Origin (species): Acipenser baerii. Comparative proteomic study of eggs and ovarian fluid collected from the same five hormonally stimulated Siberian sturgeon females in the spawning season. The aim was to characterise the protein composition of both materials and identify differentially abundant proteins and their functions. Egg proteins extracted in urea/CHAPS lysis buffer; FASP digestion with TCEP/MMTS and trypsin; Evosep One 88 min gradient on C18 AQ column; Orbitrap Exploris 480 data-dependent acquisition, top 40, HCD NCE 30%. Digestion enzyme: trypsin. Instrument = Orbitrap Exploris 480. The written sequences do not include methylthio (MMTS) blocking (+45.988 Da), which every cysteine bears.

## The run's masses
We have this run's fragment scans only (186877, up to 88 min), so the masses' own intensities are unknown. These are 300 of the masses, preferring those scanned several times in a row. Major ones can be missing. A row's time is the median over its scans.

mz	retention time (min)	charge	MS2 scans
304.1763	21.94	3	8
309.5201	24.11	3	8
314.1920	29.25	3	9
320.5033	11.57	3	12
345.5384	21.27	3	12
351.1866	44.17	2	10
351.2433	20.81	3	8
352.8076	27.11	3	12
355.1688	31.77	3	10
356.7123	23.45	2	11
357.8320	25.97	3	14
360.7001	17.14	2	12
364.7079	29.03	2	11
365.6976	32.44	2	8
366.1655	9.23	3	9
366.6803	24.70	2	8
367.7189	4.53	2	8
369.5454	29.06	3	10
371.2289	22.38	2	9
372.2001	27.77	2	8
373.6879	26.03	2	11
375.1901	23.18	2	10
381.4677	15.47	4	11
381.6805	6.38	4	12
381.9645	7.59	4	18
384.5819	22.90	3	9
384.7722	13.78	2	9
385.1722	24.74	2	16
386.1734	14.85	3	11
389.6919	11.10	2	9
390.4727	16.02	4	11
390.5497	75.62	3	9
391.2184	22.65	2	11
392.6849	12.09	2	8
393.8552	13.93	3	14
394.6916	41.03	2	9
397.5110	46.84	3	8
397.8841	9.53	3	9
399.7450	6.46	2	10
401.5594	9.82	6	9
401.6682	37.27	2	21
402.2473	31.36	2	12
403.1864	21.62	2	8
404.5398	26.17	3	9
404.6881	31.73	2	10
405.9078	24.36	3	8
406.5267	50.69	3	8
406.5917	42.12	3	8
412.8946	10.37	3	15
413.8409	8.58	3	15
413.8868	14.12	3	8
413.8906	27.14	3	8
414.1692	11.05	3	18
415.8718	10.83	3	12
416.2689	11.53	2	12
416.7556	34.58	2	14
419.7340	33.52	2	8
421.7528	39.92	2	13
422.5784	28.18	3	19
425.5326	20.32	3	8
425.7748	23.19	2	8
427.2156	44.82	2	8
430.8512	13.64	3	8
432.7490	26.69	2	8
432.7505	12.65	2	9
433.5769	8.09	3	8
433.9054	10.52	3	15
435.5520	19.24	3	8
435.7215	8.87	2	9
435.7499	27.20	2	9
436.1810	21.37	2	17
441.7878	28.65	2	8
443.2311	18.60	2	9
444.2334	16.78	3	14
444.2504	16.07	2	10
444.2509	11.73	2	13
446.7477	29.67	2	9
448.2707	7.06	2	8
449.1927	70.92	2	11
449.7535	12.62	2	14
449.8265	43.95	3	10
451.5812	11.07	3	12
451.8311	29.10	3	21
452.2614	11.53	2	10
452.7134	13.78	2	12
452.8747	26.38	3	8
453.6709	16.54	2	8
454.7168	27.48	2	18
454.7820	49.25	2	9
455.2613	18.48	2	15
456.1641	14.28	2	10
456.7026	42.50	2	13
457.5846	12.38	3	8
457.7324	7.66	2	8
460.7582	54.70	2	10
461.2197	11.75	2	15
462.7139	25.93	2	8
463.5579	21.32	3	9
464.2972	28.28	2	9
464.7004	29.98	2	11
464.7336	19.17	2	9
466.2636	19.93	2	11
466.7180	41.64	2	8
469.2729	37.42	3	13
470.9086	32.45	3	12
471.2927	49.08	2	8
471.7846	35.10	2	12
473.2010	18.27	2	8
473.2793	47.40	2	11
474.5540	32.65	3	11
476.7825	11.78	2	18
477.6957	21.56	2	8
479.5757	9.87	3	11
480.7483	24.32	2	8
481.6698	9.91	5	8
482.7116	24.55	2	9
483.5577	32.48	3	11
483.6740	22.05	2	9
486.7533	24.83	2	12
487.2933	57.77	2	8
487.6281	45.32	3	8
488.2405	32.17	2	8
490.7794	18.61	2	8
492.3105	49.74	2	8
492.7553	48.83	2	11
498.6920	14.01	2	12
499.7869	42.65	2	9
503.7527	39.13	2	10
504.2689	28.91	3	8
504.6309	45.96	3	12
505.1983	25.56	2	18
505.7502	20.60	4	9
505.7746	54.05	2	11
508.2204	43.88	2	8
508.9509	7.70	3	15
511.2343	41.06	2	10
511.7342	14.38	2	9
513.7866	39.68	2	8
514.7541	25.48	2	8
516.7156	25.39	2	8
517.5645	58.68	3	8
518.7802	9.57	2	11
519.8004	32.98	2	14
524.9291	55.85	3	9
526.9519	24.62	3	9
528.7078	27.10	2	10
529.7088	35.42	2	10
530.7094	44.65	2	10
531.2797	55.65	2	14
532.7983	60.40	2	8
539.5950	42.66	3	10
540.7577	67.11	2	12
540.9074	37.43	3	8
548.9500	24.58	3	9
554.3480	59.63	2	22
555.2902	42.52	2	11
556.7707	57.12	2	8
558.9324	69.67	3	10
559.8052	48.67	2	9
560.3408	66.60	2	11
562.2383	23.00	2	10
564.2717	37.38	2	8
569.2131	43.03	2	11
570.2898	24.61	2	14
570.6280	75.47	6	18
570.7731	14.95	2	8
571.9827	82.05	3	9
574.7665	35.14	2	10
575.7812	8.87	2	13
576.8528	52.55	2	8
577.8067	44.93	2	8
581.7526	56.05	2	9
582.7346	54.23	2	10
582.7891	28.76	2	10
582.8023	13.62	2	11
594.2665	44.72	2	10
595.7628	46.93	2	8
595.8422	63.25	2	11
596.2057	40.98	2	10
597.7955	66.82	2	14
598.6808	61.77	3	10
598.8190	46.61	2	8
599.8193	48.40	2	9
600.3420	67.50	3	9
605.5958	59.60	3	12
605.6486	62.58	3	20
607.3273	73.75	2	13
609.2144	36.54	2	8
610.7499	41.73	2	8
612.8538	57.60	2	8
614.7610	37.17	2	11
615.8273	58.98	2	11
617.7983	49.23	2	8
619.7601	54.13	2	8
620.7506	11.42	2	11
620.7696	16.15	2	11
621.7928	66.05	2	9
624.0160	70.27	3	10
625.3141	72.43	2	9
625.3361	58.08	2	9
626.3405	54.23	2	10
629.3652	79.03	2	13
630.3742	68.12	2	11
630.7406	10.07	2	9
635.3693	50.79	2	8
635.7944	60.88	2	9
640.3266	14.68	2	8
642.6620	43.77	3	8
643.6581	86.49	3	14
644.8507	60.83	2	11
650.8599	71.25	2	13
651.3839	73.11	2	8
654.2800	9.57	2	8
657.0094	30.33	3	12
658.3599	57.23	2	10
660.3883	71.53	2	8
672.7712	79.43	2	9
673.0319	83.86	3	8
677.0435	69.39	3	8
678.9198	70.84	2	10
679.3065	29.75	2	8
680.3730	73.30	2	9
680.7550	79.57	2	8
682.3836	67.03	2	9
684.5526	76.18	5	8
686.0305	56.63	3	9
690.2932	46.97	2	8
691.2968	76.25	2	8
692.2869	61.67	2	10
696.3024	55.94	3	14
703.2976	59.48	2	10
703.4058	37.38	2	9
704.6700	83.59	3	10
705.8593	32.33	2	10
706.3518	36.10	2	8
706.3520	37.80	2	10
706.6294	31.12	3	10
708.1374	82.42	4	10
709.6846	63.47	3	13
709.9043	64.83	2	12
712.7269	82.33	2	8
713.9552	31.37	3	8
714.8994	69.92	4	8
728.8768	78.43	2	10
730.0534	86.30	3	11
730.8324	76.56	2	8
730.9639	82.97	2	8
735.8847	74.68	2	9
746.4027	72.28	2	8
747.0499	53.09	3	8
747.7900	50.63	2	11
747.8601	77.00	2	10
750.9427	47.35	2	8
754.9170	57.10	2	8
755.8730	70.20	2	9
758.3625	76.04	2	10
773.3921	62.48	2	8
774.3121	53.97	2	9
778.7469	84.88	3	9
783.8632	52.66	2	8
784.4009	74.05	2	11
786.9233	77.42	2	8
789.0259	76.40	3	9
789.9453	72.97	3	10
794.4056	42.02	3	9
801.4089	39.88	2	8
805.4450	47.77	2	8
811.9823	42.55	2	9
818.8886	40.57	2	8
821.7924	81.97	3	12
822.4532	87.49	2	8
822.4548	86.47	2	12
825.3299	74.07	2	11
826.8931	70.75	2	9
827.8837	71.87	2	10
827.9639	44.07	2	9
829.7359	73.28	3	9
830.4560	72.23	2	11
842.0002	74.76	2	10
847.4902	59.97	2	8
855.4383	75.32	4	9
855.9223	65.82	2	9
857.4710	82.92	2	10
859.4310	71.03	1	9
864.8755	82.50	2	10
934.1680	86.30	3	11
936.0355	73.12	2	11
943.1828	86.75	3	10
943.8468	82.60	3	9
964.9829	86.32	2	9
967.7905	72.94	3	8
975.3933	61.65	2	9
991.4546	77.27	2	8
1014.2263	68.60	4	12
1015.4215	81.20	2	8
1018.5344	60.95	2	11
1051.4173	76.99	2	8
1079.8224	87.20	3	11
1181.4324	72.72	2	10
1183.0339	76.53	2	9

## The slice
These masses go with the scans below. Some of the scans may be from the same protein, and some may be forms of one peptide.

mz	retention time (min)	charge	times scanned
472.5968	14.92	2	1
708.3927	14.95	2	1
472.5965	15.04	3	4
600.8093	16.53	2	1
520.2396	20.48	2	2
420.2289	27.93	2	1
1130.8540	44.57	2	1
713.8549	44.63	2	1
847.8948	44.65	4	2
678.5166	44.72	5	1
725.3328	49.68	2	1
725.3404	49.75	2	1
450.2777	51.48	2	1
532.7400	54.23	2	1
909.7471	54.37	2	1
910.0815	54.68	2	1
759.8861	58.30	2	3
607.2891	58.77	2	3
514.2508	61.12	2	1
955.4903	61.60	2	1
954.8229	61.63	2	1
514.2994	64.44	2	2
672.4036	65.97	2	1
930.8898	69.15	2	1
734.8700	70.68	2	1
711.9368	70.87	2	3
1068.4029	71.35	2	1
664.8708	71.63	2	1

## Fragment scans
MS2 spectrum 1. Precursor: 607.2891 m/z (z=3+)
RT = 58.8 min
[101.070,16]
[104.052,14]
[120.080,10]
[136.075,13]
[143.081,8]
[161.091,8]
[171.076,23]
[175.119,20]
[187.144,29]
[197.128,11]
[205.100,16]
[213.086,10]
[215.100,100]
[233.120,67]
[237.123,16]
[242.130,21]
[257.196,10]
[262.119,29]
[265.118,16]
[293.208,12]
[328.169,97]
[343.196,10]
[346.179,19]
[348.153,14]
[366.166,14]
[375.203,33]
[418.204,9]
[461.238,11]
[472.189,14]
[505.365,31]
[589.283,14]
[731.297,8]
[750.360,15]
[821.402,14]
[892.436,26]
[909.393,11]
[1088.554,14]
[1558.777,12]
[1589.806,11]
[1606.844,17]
Assigned peaks: none
Assignment: none found

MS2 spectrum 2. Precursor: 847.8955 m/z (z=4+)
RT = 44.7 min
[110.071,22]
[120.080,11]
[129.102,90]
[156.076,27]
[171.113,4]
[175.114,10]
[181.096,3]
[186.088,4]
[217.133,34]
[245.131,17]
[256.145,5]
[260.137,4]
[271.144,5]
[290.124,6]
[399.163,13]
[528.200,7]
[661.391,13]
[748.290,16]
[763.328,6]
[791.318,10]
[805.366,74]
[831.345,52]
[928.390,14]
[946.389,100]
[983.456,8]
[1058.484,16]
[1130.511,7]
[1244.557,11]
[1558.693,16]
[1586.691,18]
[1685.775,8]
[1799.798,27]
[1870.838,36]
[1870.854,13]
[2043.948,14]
Assigned peaks: 156.076: y1, 399.163: y4, 528.200: y5, 748.290: y7, 946.389: y9, 1130.511: y11, 1244.557: y12, 983.456: y18^2, 1058.484: y29^3, 928.390: y9-H2O, 110.071: H immonium, 120.080: F immonium
Assignment: SKPFPWGDGNHSLFHNSHVNALPTGYEGGEH, 0.90

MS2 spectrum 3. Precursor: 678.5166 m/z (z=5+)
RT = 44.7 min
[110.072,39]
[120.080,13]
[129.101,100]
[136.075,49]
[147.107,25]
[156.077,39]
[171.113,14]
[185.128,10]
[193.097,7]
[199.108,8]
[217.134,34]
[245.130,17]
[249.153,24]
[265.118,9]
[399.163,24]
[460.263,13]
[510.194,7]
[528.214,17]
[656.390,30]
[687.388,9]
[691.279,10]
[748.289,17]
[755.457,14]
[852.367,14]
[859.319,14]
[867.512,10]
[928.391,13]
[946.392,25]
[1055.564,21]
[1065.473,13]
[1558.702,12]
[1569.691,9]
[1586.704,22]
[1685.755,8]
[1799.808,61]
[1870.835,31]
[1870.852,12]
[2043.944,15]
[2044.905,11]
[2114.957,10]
Same neutral mass as scan 2, at another charge and at about the same time. Recurring here: that scan's y1, y4, y5, y7 and y9.
Assigned peaks: 156.077: y1, 399.163: y4, 528.214: y5, 691.279: y6, 748.289: y7, 946.392: y9, 460.263: b4, 510.194: y5-H2O, 928.391: y9-H2O, 199.108: b2-NH3, 110.072: H immonium, 120.080: F immonium, 136.075: Y immonium
Assignment: SKPFPWGDGNHSLFHNSHVNALPTGYEGGEH, 0.60; or none of these, 0.40

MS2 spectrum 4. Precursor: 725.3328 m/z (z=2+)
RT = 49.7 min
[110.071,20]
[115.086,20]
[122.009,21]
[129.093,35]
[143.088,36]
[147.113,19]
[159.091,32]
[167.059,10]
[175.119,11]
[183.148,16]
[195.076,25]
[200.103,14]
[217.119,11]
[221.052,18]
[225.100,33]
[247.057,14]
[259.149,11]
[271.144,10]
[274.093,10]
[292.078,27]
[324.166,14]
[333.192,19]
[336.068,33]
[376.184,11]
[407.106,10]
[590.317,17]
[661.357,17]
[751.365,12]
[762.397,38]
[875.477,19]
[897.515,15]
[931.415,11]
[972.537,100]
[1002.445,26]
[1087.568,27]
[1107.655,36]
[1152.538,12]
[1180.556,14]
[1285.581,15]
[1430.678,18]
Assigned peaks: 147.113: y1, 376.184: y3, 590.317: y5, 661.357: y6, 762.397: y7, 875.477: y8, 972.537: y9, 1087.568: y10, 292.078: b3, 1285.581: b13-H2O, 115.086: a2, 336.068: int. CAD, 407.106: int. ACAD
Assignment: AACADPITATLNDK, 0.90

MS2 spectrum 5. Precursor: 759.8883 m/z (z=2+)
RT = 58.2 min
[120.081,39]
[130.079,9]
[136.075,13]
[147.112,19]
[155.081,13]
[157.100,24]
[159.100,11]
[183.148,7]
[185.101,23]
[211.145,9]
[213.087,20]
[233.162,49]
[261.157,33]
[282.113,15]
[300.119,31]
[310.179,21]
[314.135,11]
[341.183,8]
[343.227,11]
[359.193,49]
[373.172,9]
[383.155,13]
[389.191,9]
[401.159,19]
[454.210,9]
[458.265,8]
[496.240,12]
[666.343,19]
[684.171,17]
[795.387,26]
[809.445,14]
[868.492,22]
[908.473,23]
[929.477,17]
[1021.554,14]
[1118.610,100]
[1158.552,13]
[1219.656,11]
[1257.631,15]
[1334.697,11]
Assigned peaks: 147.112: y1, 310.179: y2, 496.240: y4, 666.343: y6, 795.387: y7, 908.473: y8, 1021.554: y9, 1118.610: y10, 1219.656: y11, 1334.697: y12, 300.119: b3, 389.191: y7-H2O^2, 383.155: b4-H2O, 157.100: a2, 183.148: int. PL-CO, 211.145: int. PL, 213.087: int. PD, 314.135: int. PDT, 136.075: Y immonium
Assignment: SPDTPLIEGIADYK, 0.99

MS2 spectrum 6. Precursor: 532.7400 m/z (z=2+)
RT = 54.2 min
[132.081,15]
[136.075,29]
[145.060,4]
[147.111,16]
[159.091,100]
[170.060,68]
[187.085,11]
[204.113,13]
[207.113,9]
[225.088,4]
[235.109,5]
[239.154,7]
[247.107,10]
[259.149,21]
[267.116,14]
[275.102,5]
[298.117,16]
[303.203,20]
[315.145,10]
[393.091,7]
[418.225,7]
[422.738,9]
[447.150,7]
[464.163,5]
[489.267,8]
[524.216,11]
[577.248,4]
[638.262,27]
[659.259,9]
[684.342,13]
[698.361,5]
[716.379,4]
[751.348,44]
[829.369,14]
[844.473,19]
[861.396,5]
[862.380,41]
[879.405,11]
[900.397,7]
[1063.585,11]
Assigned peaks: 659.259: y5, 829.369: y7, 900.397: y8, 235.109: b2, 207.113: a2, 136.075: Y immonium
Assignment: YAGISTCFR at M+1, 0.60; or none of these, 0.40

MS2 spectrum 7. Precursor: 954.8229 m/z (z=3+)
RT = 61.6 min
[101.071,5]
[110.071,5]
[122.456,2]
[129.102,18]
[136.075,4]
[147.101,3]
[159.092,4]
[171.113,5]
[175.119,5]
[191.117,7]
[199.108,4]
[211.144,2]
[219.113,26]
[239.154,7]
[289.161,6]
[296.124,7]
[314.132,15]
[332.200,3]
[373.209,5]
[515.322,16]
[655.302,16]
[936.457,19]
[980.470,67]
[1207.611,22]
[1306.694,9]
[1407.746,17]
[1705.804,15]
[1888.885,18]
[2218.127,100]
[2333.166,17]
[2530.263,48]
Assigned peaks: 175.119: y1, 655.302: y5, 980.470: y8, 1207.611: y10, 1306.694: y11, 1407.746: y12, 2218.127: y20, 2333.166: y21, 219.113: b2, 332.200: b3, 191.117: a2, 171.113: int. GL, 199.108: int. PT, 211.144: int. IP, 296.124: int. PTD-H2O, 314.132: int. PTD, 136.075: Y immonium
Assignment: FAIPTDPNSNEGLVTVVKPIDYETSR, 0.90

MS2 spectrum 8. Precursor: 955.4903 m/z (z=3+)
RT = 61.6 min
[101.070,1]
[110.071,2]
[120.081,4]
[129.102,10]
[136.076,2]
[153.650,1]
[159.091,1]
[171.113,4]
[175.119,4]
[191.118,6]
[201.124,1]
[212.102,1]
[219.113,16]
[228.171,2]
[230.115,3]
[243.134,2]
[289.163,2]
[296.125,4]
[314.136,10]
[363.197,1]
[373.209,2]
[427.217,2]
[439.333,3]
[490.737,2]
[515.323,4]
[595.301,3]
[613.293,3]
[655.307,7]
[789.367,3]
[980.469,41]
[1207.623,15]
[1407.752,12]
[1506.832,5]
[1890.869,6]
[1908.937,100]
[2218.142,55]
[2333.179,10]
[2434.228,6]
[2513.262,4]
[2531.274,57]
Assigned peaks: 175.119: y1, 363.197: y3, 655.307: y5, 980.469: y8, 490.737: y8^2, 1207.623: y10, 1407.752: y12, 1506.832: y13, 2218.142: y20, 2333.179: y21, 2434.228: y22, 2531.274: y23, 219.113: b2, 2513.262: y23-H2O, 191.118: a2, 171.113: int. GL, 201.124: int. VT, 212.102: int. PN, 228.171: int. VK, 296.125: int. PTD-H2O, 314.136: int. PTD, 427.217: int. IPTD, 120.081: F immonium, 136.076: Y immonium
Assignment: FAIPTDPNSNEGLVTVVKPIDYETSR at M+2, 0.90

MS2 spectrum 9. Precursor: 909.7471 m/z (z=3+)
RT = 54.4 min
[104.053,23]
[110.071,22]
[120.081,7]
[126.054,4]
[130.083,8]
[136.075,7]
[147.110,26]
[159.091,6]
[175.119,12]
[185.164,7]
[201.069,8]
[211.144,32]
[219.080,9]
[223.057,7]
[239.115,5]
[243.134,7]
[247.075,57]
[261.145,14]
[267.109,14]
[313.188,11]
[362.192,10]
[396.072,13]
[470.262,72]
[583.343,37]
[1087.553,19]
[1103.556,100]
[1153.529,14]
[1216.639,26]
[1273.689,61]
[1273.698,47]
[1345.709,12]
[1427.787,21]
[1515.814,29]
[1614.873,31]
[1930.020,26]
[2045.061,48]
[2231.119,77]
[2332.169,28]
Assigned peaks: 147.110: y1, 470.262: y4, 583.343: y5, 1273.689: y12, 1515.814: y14, 1614.873: y15, 1930.020: y18, 2045.061: y19, 1087.553: y20^2, 2231.119: y21, 2332.169: y22, 247.075: b2, 396.072: b3, 219.080: a2, 211.144: int. LP, 243.134: int. LE, 104.053: M immonium
Assignment: MDCTGEDDSLVLEPRPPAGDLPPEK, 0.99

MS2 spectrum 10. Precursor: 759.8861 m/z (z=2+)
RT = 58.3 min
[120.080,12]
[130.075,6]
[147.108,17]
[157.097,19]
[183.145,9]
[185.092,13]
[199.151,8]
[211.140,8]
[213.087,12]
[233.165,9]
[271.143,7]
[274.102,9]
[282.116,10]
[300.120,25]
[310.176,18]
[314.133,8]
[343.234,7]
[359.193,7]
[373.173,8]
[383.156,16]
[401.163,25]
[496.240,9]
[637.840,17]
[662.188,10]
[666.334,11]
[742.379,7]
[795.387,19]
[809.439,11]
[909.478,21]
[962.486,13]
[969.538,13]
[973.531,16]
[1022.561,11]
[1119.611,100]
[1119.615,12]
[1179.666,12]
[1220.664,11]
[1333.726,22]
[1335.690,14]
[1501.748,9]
The same precursor as scan 5 and at about the same time. The peaks in common include scan 5's b3, y2, y4, y6 and y7.
Assigned peaks: 310.176: y2, 496.240: y4, 666.334: y6, 795.387: y7, 185.092: b2, 300.120: b3, 401.163: b4, 383.156: b4-H2O, 157.097: a2, 373.173: a4, 314.133: int. PDT
Assignment: SPDTPLIEGIADYK, 0.99

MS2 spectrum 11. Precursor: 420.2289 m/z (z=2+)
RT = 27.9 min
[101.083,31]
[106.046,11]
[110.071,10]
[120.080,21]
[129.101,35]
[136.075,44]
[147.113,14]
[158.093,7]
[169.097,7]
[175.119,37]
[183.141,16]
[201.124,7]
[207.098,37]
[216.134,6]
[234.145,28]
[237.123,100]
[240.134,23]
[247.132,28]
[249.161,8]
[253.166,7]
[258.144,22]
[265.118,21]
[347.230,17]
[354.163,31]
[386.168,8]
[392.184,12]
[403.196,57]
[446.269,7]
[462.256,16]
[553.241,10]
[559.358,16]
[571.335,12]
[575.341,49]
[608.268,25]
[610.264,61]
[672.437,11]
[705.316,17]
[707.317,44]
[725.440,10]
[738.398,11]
Assigned peaks: 147.113: y1, 234.145: y2, 347.230: y3, 462.256: y4, 575.341: y5, 738.398: y6, 265.118: b2, 129.101: y1-H2O, 216.134: y2-H2O, 237.123: a2, 392.184: int. YLD, 136.075: Y immonium
Assignment: TYLDISK, 0.99

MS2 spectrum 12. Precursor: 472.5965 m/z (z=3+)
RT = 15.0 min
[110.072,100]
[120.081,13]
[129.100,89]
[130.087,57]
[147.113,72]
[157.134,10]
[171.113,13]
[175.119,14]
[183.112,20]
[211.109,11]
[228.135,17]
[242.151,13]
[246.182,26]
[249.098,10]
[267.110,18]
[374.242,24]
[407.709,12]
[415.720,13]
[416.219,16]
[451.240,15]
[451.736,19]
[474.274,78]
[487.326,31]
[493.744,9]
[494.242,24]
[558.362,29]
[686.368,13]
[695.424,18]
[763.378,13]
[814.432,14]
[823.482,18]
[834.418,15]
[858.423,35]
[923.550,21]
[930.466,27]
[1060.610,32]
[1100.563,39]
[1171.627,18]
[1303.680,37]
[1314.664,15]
Assigned peaks: 147.113: y1, 246.182: y2, 374.242: y4, 487.326: y5, 558.362: y6, 695.424: y7, 823.482: y8, 228.135: b2, 494.242: b4, 858.423: b7, 130.087: y1-NH3, 1171.627: y11-NH3, 211.109: b2-NH3, 171.113: int. LG, 242.151: int. ALG, 249.098: int. EH-H2O, 267.110: int. EH, 110.072: H immonium
Assignment: LNEHVQHALGAVK, 0.99

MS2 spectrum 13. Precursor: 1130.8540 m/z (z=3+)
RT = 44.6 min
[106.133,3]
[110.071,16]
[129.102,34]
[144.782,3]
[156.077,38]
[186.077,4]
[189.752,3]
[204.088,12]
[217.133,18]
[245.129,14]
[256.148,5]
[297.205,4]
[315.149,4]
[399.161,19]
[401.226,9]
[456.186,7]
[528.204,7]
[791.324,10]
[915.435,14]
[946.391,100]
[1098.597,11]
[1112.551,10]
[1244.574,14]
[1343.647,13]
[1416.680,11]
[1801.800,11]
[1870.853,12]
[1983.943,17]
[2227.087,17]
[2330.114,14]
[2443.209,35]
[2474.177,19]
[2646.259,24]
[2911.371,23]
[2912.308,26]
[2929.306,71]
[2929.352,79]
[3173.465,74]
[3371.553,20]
Assigned peaks: 156.077: y1, 399.161: y4, 528.204: y5, 946.391: y9, 1244.574: y12, 1343.647: y13, 2929.306: y27, 3173.465: y29, 915.435: b8, 2330.114: b21, 2443.209: b22, 1801.800: y17-NH3, 2912.308: y27-NH3, 217.133: int. PF-CO, 245.129: int. PF, 456.186: int. PWGD, 110.071: H immonium
Assignment: SKPFPWGDGNHSLFHNSHVNALPTGYEGGEH at M+2, 0.70; or SKPFPWGDGNHSLFHN[+0.9840]SHVNALPTGYEGGEH at M+1, 0.10; or SKPFPWGDGN[+0.9840]HSLFHNSHVNALPTGYEGGEH at M+1, 0.05

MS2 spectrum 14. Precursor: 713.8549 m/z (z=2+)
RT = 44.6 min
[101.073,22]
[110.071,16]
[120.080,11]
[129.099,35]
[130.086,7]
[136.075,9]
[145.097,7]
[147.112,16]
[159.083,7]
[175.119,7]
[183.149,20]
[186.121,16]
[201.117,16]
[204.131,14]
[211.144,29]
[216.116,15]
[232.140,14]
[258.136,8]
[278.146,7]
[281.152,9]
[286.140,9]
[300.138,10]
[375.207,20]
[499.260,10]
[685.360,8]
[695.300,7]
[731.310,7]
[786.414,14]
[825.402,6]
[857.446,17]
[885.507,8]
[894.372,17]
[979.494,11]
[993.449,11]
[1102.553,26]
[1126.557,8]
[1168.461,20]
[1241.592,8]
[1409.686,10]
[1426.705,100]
Assigned peaks: 147.112: y1, 375.207: y3, 979.494: y8, 1126.557: y9, 1241.592: y10, 186.121: b2, 130.086: y1-NH3, 685.360: y6-H2O, 1426.705: prec, 120.080: F immonium
Assignment: GKDFEFSQLPMK, 0.90

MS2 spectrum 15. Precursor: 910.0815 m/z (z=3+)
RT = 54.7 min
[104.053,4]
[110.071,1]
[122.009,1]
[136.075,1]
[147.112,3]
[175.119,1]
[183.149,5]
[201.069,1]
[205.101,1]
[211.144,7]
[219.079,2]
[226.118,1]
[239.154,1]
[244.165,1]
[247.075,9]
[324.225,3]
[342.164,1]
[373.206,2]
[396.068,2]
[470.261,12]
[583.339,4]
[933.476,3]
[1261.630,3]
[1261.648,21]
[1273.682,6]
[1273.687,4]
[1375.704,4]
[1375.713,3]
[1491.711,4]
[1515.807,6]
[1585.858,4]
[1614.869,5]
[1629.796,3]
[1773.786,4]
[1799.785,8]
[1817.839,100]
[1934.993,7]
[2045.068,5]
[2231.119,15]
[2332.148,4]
Assigned peaks: 147.112: y1, 373.206: y3, 470.261: y4, 583.339: y5, 1273.687: y12, 1515.807: y14, 1614.869: y15, 2045.068: y19, 2231.119: y21, 2332.148: y22, 247.075: b2, 396.068: b3, 219.079: a2, 226.118: int. PAG, 104.053: M immonium
Assignment: MDCTGEDDSLVLEPRPPAGDLPPEK at M+1, 0.90

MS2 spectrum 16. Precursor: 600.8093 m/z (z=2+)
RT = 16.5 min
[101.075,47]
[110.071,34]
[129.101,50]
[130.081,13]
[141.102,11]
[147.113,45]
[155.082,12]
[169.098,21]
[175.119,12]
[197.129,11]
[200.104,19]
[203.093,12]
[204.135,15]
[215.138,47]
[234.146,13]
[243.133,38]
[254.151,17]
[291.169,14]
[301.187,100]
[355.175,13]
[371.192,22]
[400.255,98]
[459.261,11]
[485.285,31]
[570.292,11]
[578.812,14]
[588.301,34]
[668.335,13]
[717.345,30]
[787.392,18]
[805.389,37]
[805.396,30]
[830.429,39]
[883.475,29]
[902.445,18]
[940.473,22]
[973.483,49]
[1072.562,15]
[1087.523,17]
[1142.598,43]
Assigned peaks: 147.113: y1, 204.135: y2, 301.187: y3, 459.261: y5, 588.301: y6, 717.345: y7, 830.429: y8, 1087.523: y10, 243.133: b2, 371.192: b3, 129.101: y1-H2O, 570.292: y6-H2O, 940.473: y9-H2O, 215.138: a2
Assignment: IEQLEEGTPGK, 0.99

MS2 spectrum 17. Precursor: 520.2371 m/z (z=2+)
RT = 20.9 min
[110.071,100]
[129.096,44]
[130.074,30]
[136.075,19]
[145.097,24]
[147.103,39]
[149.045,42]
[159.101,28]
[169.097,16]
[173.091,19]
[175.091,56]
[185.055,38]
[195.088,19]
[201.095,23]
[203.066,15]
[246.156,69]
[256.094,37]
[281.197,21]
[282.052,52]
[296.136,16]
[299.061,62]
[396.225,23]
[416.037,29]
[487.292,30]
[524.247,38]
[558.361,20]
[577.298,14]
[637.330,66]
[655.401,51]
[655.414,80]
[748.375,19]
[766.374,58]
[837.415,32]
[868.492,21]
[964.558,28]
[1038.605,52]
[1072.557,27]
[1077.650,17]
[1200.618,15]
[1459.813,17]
Assigned peaks: 246.156: y2, 524.247: y4, 637.330: y5, 766.374: y6, 837.415: y7, 203.066: b2, 185.055: b2-H2O, 256.094: b3-H2O, 136.075: Y immonium
Assignment: DSAELYDAR, 0.99
Another precursor seems to contribute: VSTGHLATHPAVQLK/3 at m/z 520.29, with 558.361: y5, 655.414: y6, 964.558: y9, 1072.557: b11

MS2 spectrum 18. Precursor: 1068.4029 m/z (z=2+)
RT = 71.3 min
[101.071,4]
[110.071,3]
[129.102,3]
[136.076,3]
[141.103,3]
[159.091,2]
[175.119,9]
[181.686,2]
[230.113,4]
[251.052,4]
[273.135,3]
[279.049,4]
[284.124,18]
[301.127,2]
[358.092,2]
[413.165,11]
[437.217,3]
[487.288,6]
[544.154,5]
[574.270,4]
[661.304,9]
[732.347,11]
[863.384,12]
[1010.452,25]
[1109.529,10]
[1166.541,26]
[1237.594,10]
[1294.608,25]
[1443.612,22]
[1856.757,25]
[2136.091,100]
Assigned peaks: 175.119: y1, 437.217: y3, 574.270: y4, 661.304: y5, 732.347: y6, 863.384: y7, 1010.452: y8, 1109.529: y9, 1166.541: y10, 1237.594: y11, 1294.608: y12, 1443.612: y13, 279.049: b2, 358.092: b3-H2O, 544.154: b5-H2O, 251.052: a2, 284.124: int. PAD, 110.071: H immonium
Assignment: ECPADECGAGVFMASHFDR at M+2, 0.99

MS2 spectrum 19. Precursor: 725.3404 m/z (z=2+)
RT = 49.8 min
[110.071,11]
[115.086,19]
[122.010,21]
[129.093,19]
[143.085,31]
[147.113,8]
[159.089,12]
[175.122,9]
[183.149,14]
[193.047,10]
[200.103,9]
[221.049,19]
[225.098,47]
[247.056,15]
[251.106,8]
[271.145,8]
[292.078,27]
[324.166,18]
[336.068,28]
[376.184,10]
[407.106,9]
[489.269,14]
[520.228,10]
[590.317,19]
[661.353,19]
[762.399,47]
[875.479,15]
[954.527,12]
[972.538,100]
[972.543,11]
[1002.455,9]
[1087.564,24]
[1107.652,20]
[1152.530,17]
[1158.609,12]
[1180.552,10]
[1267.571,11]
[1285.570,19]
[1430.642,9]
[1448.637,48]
Same precursor as scan 4 and at about the same time. Recurring here: scan 4's y1, y3, y5, y6, y7, y8, y9 and y10.
Assigned peaks: 147.113: y1, 376.184: y3, 489.269: y4, 590.317: y5, 661.353: y6, 762.399: y7, 875.479: y8, 972.538: y9, 1087.564: y10, 1158.609: y11, 292.078: b3, 954.527: y9-H2O, 1285.570: b13-H2O, 115.086: a2, 336.068: int. CAD, 407.106: int. ACAD
Assignment: AACADPITATLNDK, 0.99

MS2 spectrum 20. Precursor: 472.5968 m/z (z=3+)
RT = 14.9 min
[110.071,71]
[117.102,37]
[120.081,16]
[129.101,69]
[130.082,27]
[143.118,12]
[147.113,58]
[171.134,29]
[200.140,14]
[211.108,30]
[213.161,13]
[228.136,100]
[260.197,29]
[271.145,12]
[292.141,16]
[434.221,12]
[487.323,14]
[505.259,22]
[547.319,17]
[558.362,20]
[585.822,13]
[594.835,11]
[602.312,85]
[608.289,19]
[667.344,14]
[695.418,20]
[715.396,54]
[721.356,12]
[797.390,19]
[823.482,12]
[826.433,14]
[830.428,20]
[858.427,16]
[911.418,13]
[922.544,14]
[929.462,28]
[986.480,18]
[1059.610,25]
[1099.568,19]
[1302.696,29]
The same precursor as scan 12 and at about the same time. The peaks in common include scan 12's b2, b7, y1, y5, y6, y7 and y8.
Assigned peaks: 147.113: y1, 487.323: y5, 558.362: y6, 695.418: y7, 823.482: y8, 922.544: y9, 1059.610: y10, 594.835: y11^2, 1302.696: y12, 228.136: b2, 721.356: b6, 858.427: b7, 929.462: b8, 1099.568: b10, 129.101: y1-H2O, 585.822: y11-H2O^2, 211.108: b2-NH3, 200.140: a2, 830.428: a7, 110.071: H immonium
Assignment: LNEHVQHALGAVK, 0.99

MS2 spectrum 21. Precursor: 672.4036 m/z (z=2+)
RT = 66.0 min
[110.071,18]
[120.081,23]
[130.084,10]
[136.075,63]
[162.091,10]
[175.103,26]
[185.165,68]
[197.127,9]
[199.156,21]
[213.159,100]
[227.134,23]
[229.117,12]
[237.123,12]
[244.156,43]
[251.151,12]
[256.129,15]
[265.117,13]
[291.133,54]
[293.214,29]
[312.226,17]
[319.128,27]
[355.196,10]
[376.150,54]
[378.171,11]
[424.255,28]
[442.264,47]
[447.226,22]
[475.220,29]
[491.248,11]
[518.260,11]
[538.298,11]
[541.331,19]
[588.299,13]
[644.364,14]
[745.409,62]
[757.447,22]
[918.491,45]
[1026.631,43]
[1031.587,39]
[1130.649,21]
Assigned peaks: 442.264: y4, 541.331: y5, 918.491: y8, 1031.587: y9, 1130.649: y10, 213.159: b2, 312.226: b3, 130.084: y1-NH3, 424.255: y4-H2O, 185.165: a2, 197.127: int. VP, 229.117: int. LD, 491.248: int. VLDY, 136.075: Y immonium
Assignment: VLVLDYVVPTPK at M+1, 0.90

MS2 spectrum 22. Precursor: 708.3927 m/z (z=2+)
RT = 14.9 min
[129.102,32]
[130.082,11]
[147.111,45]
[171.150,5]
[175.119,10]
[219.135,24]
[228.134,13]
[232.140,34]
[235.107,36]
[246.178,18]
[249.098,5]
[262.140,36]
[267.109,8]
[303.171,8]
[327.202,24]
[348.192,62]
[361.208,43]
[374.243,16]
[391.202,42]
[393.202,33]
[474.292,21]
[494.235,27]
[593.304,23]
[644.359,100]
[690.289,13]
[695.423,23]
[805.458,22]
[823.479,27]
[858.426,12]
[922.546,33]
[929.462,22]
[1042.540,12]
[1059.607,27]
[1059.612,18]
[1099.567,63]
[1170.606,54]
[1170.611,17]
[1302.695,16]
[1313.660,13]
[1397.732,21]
Same neutral mass as scan 20, at another charge and at about the same time. Recurring here: that scan's b8, b10, y1, y7, y8, y9, y10 and y12.
Assigned peaks: 147.111: y1, 246.178: y2, 374.243: y4, 695.423: y7, 823.479: y8, 922.546: y9, 1059.607: y10, 1302.695: y12, 228.134: b2, 494.235: b4, 593.304: b5, 858.426: b7, 929.462: b8, 1042.540: b9, 1099.567: b10, 1170.606: b11, 129.102: y1-H2O, 249.098: int. EH-H2O, 267.109: int. EH
Assignment: LNEHVQHALGAVK, 0.99

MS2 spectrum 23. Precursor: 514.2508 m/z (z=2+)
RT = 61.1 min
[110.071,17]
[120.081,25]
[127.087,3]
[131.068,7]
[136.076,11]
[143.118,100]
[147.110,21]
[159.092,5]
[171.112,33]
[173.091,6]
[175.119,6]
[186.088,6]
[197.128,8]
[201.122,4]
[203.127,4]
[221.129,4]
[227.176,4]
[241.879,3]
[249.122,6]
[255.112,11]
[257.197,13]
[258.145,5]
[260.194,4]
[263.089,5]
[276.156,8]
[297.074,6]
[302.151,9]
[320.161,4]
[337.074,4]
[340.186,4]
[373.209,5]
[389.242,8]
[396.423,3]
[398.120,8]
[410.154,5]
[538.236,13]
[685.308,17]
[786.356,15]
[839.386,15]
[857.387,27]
Assigned peaks: 147.110: y1, 276.156: y2, 389.242: y3, 538.236: y4, 685.308: y5, 786.356: y6, 857.387: y7, 171.112: b2, 258.145: y2-H2O, 839.386: y7-H2O, 143.118: a2, 173.091: int. AT, 221.129: int. TF-CO, 249.122: int. TF, 263.089: int. CL, 297.074: int. FC, 302.151: int. ATF-H2O, 320.161: int. ATF, 398.120: int. TFC, 410.154: int. FCL, 120.081: F immonium
Assignment: GLATFCLEK, 0.99

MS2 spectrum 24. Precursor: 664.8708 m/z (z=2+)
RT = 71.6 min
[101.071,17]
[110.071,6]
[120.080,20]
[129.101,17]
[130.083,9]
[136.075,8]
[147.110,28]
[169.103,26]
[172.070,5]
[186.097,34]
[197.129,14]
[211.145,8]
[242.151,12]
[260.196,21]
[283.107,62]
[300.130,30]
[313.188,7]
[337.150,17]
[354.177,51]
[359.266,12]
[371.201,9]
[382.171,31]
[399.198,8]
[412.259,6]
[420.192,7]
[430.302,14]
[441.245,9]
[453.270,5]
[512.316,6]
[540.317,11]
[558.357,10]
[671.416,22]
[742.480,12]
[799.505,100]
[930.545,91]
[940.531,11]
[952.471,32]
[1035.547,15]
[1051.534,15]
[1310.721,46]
Assigned peaks: 147.110: y1, 260.196: y2, 359.266: y3, 430.302: y4, 558.357: y5, 742.480: y7, 799.505: y8, 930.545: y9, 300.130: b3, 399.198: b4, 129.101: y1-H2O, 283.107: b3-NH3, 382.171: b4-NH3, 952.471: b10-H2O, 1051.534: b11-H2O, 101.071: a1, 371.201: a4, 172.070: int. GN, 242.151: int. LQ, 313.188: int. ALQ
Assignment: QGNVMGALQAVLK, 0.99

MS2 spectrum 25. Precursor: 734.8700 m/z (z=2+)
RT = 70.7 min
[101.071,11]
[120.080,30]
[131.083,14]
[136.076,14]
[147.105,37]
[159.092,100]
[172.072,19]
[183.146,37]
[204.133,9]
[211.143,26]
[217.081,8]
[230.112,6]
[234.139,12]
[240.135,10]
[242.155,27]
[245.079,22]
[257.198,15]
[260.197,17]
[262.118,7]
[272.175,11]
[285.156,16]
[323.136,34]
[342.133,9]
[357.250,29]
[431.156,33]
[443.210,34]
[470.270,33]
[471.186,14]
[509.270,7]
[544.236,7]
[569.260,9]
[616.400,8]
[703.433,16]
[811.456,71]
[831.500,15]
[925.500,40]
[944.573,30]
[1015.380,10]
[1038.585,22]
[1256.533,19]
Assigned peaks: 260.197: y2, 357.250: y3, 811.456: y7, 925.500: y8, 1038.585: y9, 245.079: b2, 431.156: b3, 544.236: b4, 217.081: a2, 159.092: W immonium
Assignment: DEWLNPEDLPIK, 0.99

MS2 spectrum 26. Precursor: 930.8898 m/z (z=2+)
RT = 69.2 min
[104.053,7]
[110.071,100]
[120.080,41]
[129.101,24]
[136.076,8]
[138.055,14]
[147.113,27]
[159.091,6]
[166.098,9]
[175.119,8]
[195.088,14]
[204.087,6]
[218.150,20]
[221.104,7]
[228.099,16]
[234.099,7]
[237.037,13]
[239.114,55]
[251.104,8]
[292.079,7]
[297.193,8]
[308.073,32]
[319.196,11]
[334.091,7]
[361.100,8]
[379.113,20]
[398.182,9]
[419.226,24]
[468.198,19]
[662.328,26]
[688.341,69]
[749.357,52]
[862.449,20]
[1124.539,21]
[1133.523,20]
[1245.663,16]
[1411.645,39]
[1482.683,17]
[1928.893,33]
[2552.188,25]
Assigned peaks: 147.113: y1, 419.226: y4, 662.328: y6, 749.357: y7, 862.449: y8, 1124.539: y10, 1411.645: y13, 1482.683: y14, 237.037: b2, 308.073: b3, 379.113: b4, 129.101: y1-H2O, 361.100: b4-H2O, 292.079: int. CAA, 159.091: W immonium
Assignment: SCAAAGTECLISGWGNTK, 0.99

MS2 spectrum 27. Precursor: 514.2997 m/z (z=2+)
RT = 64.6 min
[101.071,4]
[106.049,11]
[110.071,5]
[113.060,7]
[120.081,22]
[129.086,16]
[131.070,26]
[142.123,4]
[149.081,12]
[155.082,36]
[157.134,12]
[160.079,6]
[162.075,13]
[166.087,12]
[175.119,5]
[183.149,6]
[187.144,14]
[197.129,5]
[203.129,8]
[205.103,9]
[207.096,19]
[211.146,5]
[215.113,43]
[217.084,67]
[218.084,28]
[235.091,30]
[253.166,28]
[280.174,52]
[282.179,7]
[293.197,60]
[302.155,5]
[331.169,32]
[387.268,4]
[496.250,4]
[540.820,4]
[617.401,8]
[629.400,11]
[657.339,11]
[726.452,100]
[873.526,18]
Assigned peaks: 175.119: y1, 387.268: y3, 629.400: y5, 726.452: y6, 873.526: y7, 155.082: b2, 120.081: F immonium
Assignment: GPFPLELVR, 0.99

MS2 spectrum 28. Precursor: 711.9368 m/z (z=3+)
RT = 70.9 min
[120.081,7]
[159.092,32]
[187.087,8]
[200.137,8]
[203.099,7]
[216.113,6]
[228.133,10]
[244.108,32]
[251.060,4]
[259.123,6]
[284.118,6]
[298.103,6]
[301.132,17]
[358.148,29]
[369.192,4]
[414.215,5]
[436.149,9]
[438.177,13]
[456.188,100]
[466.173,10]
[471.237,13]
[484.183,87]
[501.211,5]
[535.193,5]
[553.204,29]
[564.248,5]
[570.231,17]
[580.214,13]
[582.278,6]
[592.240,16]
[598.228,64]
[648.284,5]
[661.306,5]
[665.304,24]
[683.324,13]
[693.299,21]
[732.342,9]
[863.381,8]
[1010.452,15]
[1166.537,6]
Assigned peaks: 661.306: y5, 732.342: y6, 863.381: y7, 1010.452: y8, 1166.537: y10, 120.081: F immonium
Assignment: ECPADECGAGVFMASHFDR, 0.90

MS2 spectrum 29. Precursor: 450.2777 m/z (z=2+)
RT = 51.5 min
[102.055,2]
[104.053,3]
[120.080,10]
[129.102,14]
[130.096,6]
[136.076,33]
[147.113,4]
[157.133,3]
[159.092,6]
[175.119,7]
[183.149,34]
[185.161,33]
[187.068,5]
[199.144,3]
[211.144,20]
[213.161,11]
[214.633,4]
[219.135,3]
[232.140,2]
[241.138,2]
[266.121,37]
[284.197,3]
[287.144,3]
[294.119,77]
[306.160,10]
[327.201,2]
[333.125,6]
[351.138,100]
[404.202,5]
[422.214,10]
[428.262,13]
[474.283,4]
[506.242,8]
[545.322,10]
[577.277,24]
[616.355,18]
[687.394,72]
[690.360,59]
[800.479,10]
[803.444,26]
Assigned peaks: 175.119: y1, 474.283: y3, 545.322: y4, 616.355: y5, 687.394: y6, 800.479: y7, 213.161: b2, 284.197: b3, 327.201: int. LAAA, 159.092: W immonium
Assignment: VLAAALWR, 0.99

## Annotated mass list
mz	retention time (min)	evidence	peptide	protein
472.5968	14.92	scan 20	LNEHVQHALGAVK	TCN2
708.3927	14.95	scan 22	LNEHVQHALGAVK	TCN2
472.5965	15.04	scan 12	LNEHVQHALGAVK	TCN2
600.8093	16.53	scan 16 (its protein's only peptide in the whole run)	IEQLEEGTPGK	Thioredoxin reductase 3 (A0A444V010) (rests on one peptide)
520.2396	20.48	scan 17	DSAELYDAR	a variant or close relative of TCN2
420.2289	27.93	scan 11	TYLDISK	TCN2
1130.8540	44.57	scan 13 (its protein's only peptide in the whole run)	SKPFPWGDGNHSLFHNSHVNALPTGYEGGEH at M+2 (uncertain)	COX6A1 (rests on one peptide)
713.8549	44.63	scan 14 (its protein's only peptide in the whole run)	GKDFEFSQLPMK	Signal recognition particle receptor subunit beta (A0A662YZG6) (rests on one peptide)
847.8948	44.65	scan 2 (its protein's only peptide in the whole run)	SKPFPWGDGNHSLFHNSHVNALPTGYEGGEH	COX6A1 (rests on one peptide)
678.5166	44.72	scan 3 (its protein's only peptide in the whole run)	SKPFPWGDGNHSLFHNSHVNALPTGYEGGEH (uncertain)	COX6A1, if the peptide is right (rests on one peptide)
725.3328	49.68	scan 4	AACADPITATLNDK	TCN2
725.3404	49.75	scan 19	AACADPITATLNDK	TCN2
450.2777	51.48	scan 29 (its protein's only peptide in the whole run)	VLAAALWR	Ubiquinol-cytochrome-c reductase complex assembly factor 1 (A0A444V3P1) (rests on one peptide)
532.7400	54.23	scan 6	YAGISTCFR at M+1 (uncertain)	serine--tRNA ligase (A0A444V230), if the peptide is right
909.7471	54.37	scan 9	MDCTGEDDSLVLEPRPPAGDLPPEK	TCN2
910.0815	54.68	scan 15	MDCTGEDDSLVLEPRPPAGDLPPEK at M+1	TCN2
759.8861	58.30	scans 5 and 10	SPDTPLIEGIADYK	TCN2
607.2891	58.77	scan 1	not assigned	-
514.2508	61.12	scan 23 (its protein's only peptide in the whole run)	GLATFCLEK	Membrane-associated progesterone receptor component 1 (A0A444UWG7) (rests on one peptide)
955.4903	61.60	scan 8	FAIPTDPNSNEGLVTVVKPIDYETSR at M+2	Cadherin-2 (A0A662YS97)
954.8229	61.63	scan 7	FAIPTDPNSNEGLVTVVKPIDYETSR	Cadherin-2 (A0A662YS97)
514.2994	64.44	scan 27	GPFPLELVR	Cadherin-2 (A0A662YS97)
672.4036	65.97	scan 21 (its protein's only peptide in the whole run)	VLVLDYVVPTPK at M+1	Thioredoxin reductase 3 (A0A444V010) (rests on one peptide)
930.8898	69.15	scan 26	SCAAAGTECLISGWGNTK	Trypsin (P00761) of Sus scrofa, a contaminant
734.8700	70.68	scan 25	DEWLNPEDLPIK	serine--tRNA ligase (A0A444V230)
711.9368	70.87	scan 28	ECPADECGAGVFMASHFDR	Ubiquitin-ribosomal protein eS31 fusion protein (A0AAD8GBP8)
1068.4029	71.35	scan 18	ECPADECGAGVFMASHFDR at M+2	Ubiquitin-ribosomal protein eS31 fusion protein (A0AAD8GBP8)
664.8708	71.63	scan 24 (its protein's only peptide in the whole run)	QGNVMGALQAVLK	Actin-related protein 2/3 complex subunit 5 (A0A662YZ17) (rests on one peptide)

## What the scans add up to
- Scans 4, 5, 9, 10, 11, 12, 15, 17, 19, 20 and 22: 6 peptides of Transcobalamin-2-like (TCN2, A0AAD8CZS2, Acipenser oxyrinchus) or of its close relatives.
- Scans 7, 8 and 27: 2 peptides of Cadherin-2 (EOD39_11187, A0A662YS97, Acipenser ruthenus). These scans cover residues 161-169 and 436-461 of its 911 residues.
- Scans 16 and 21: 2 peptides of Thioredoxin reductase 3 (EOD39_18770, A0A444V010, Acipenser ruthenus). These scans cover residues 141-152 and 359-369 of its 683 residues.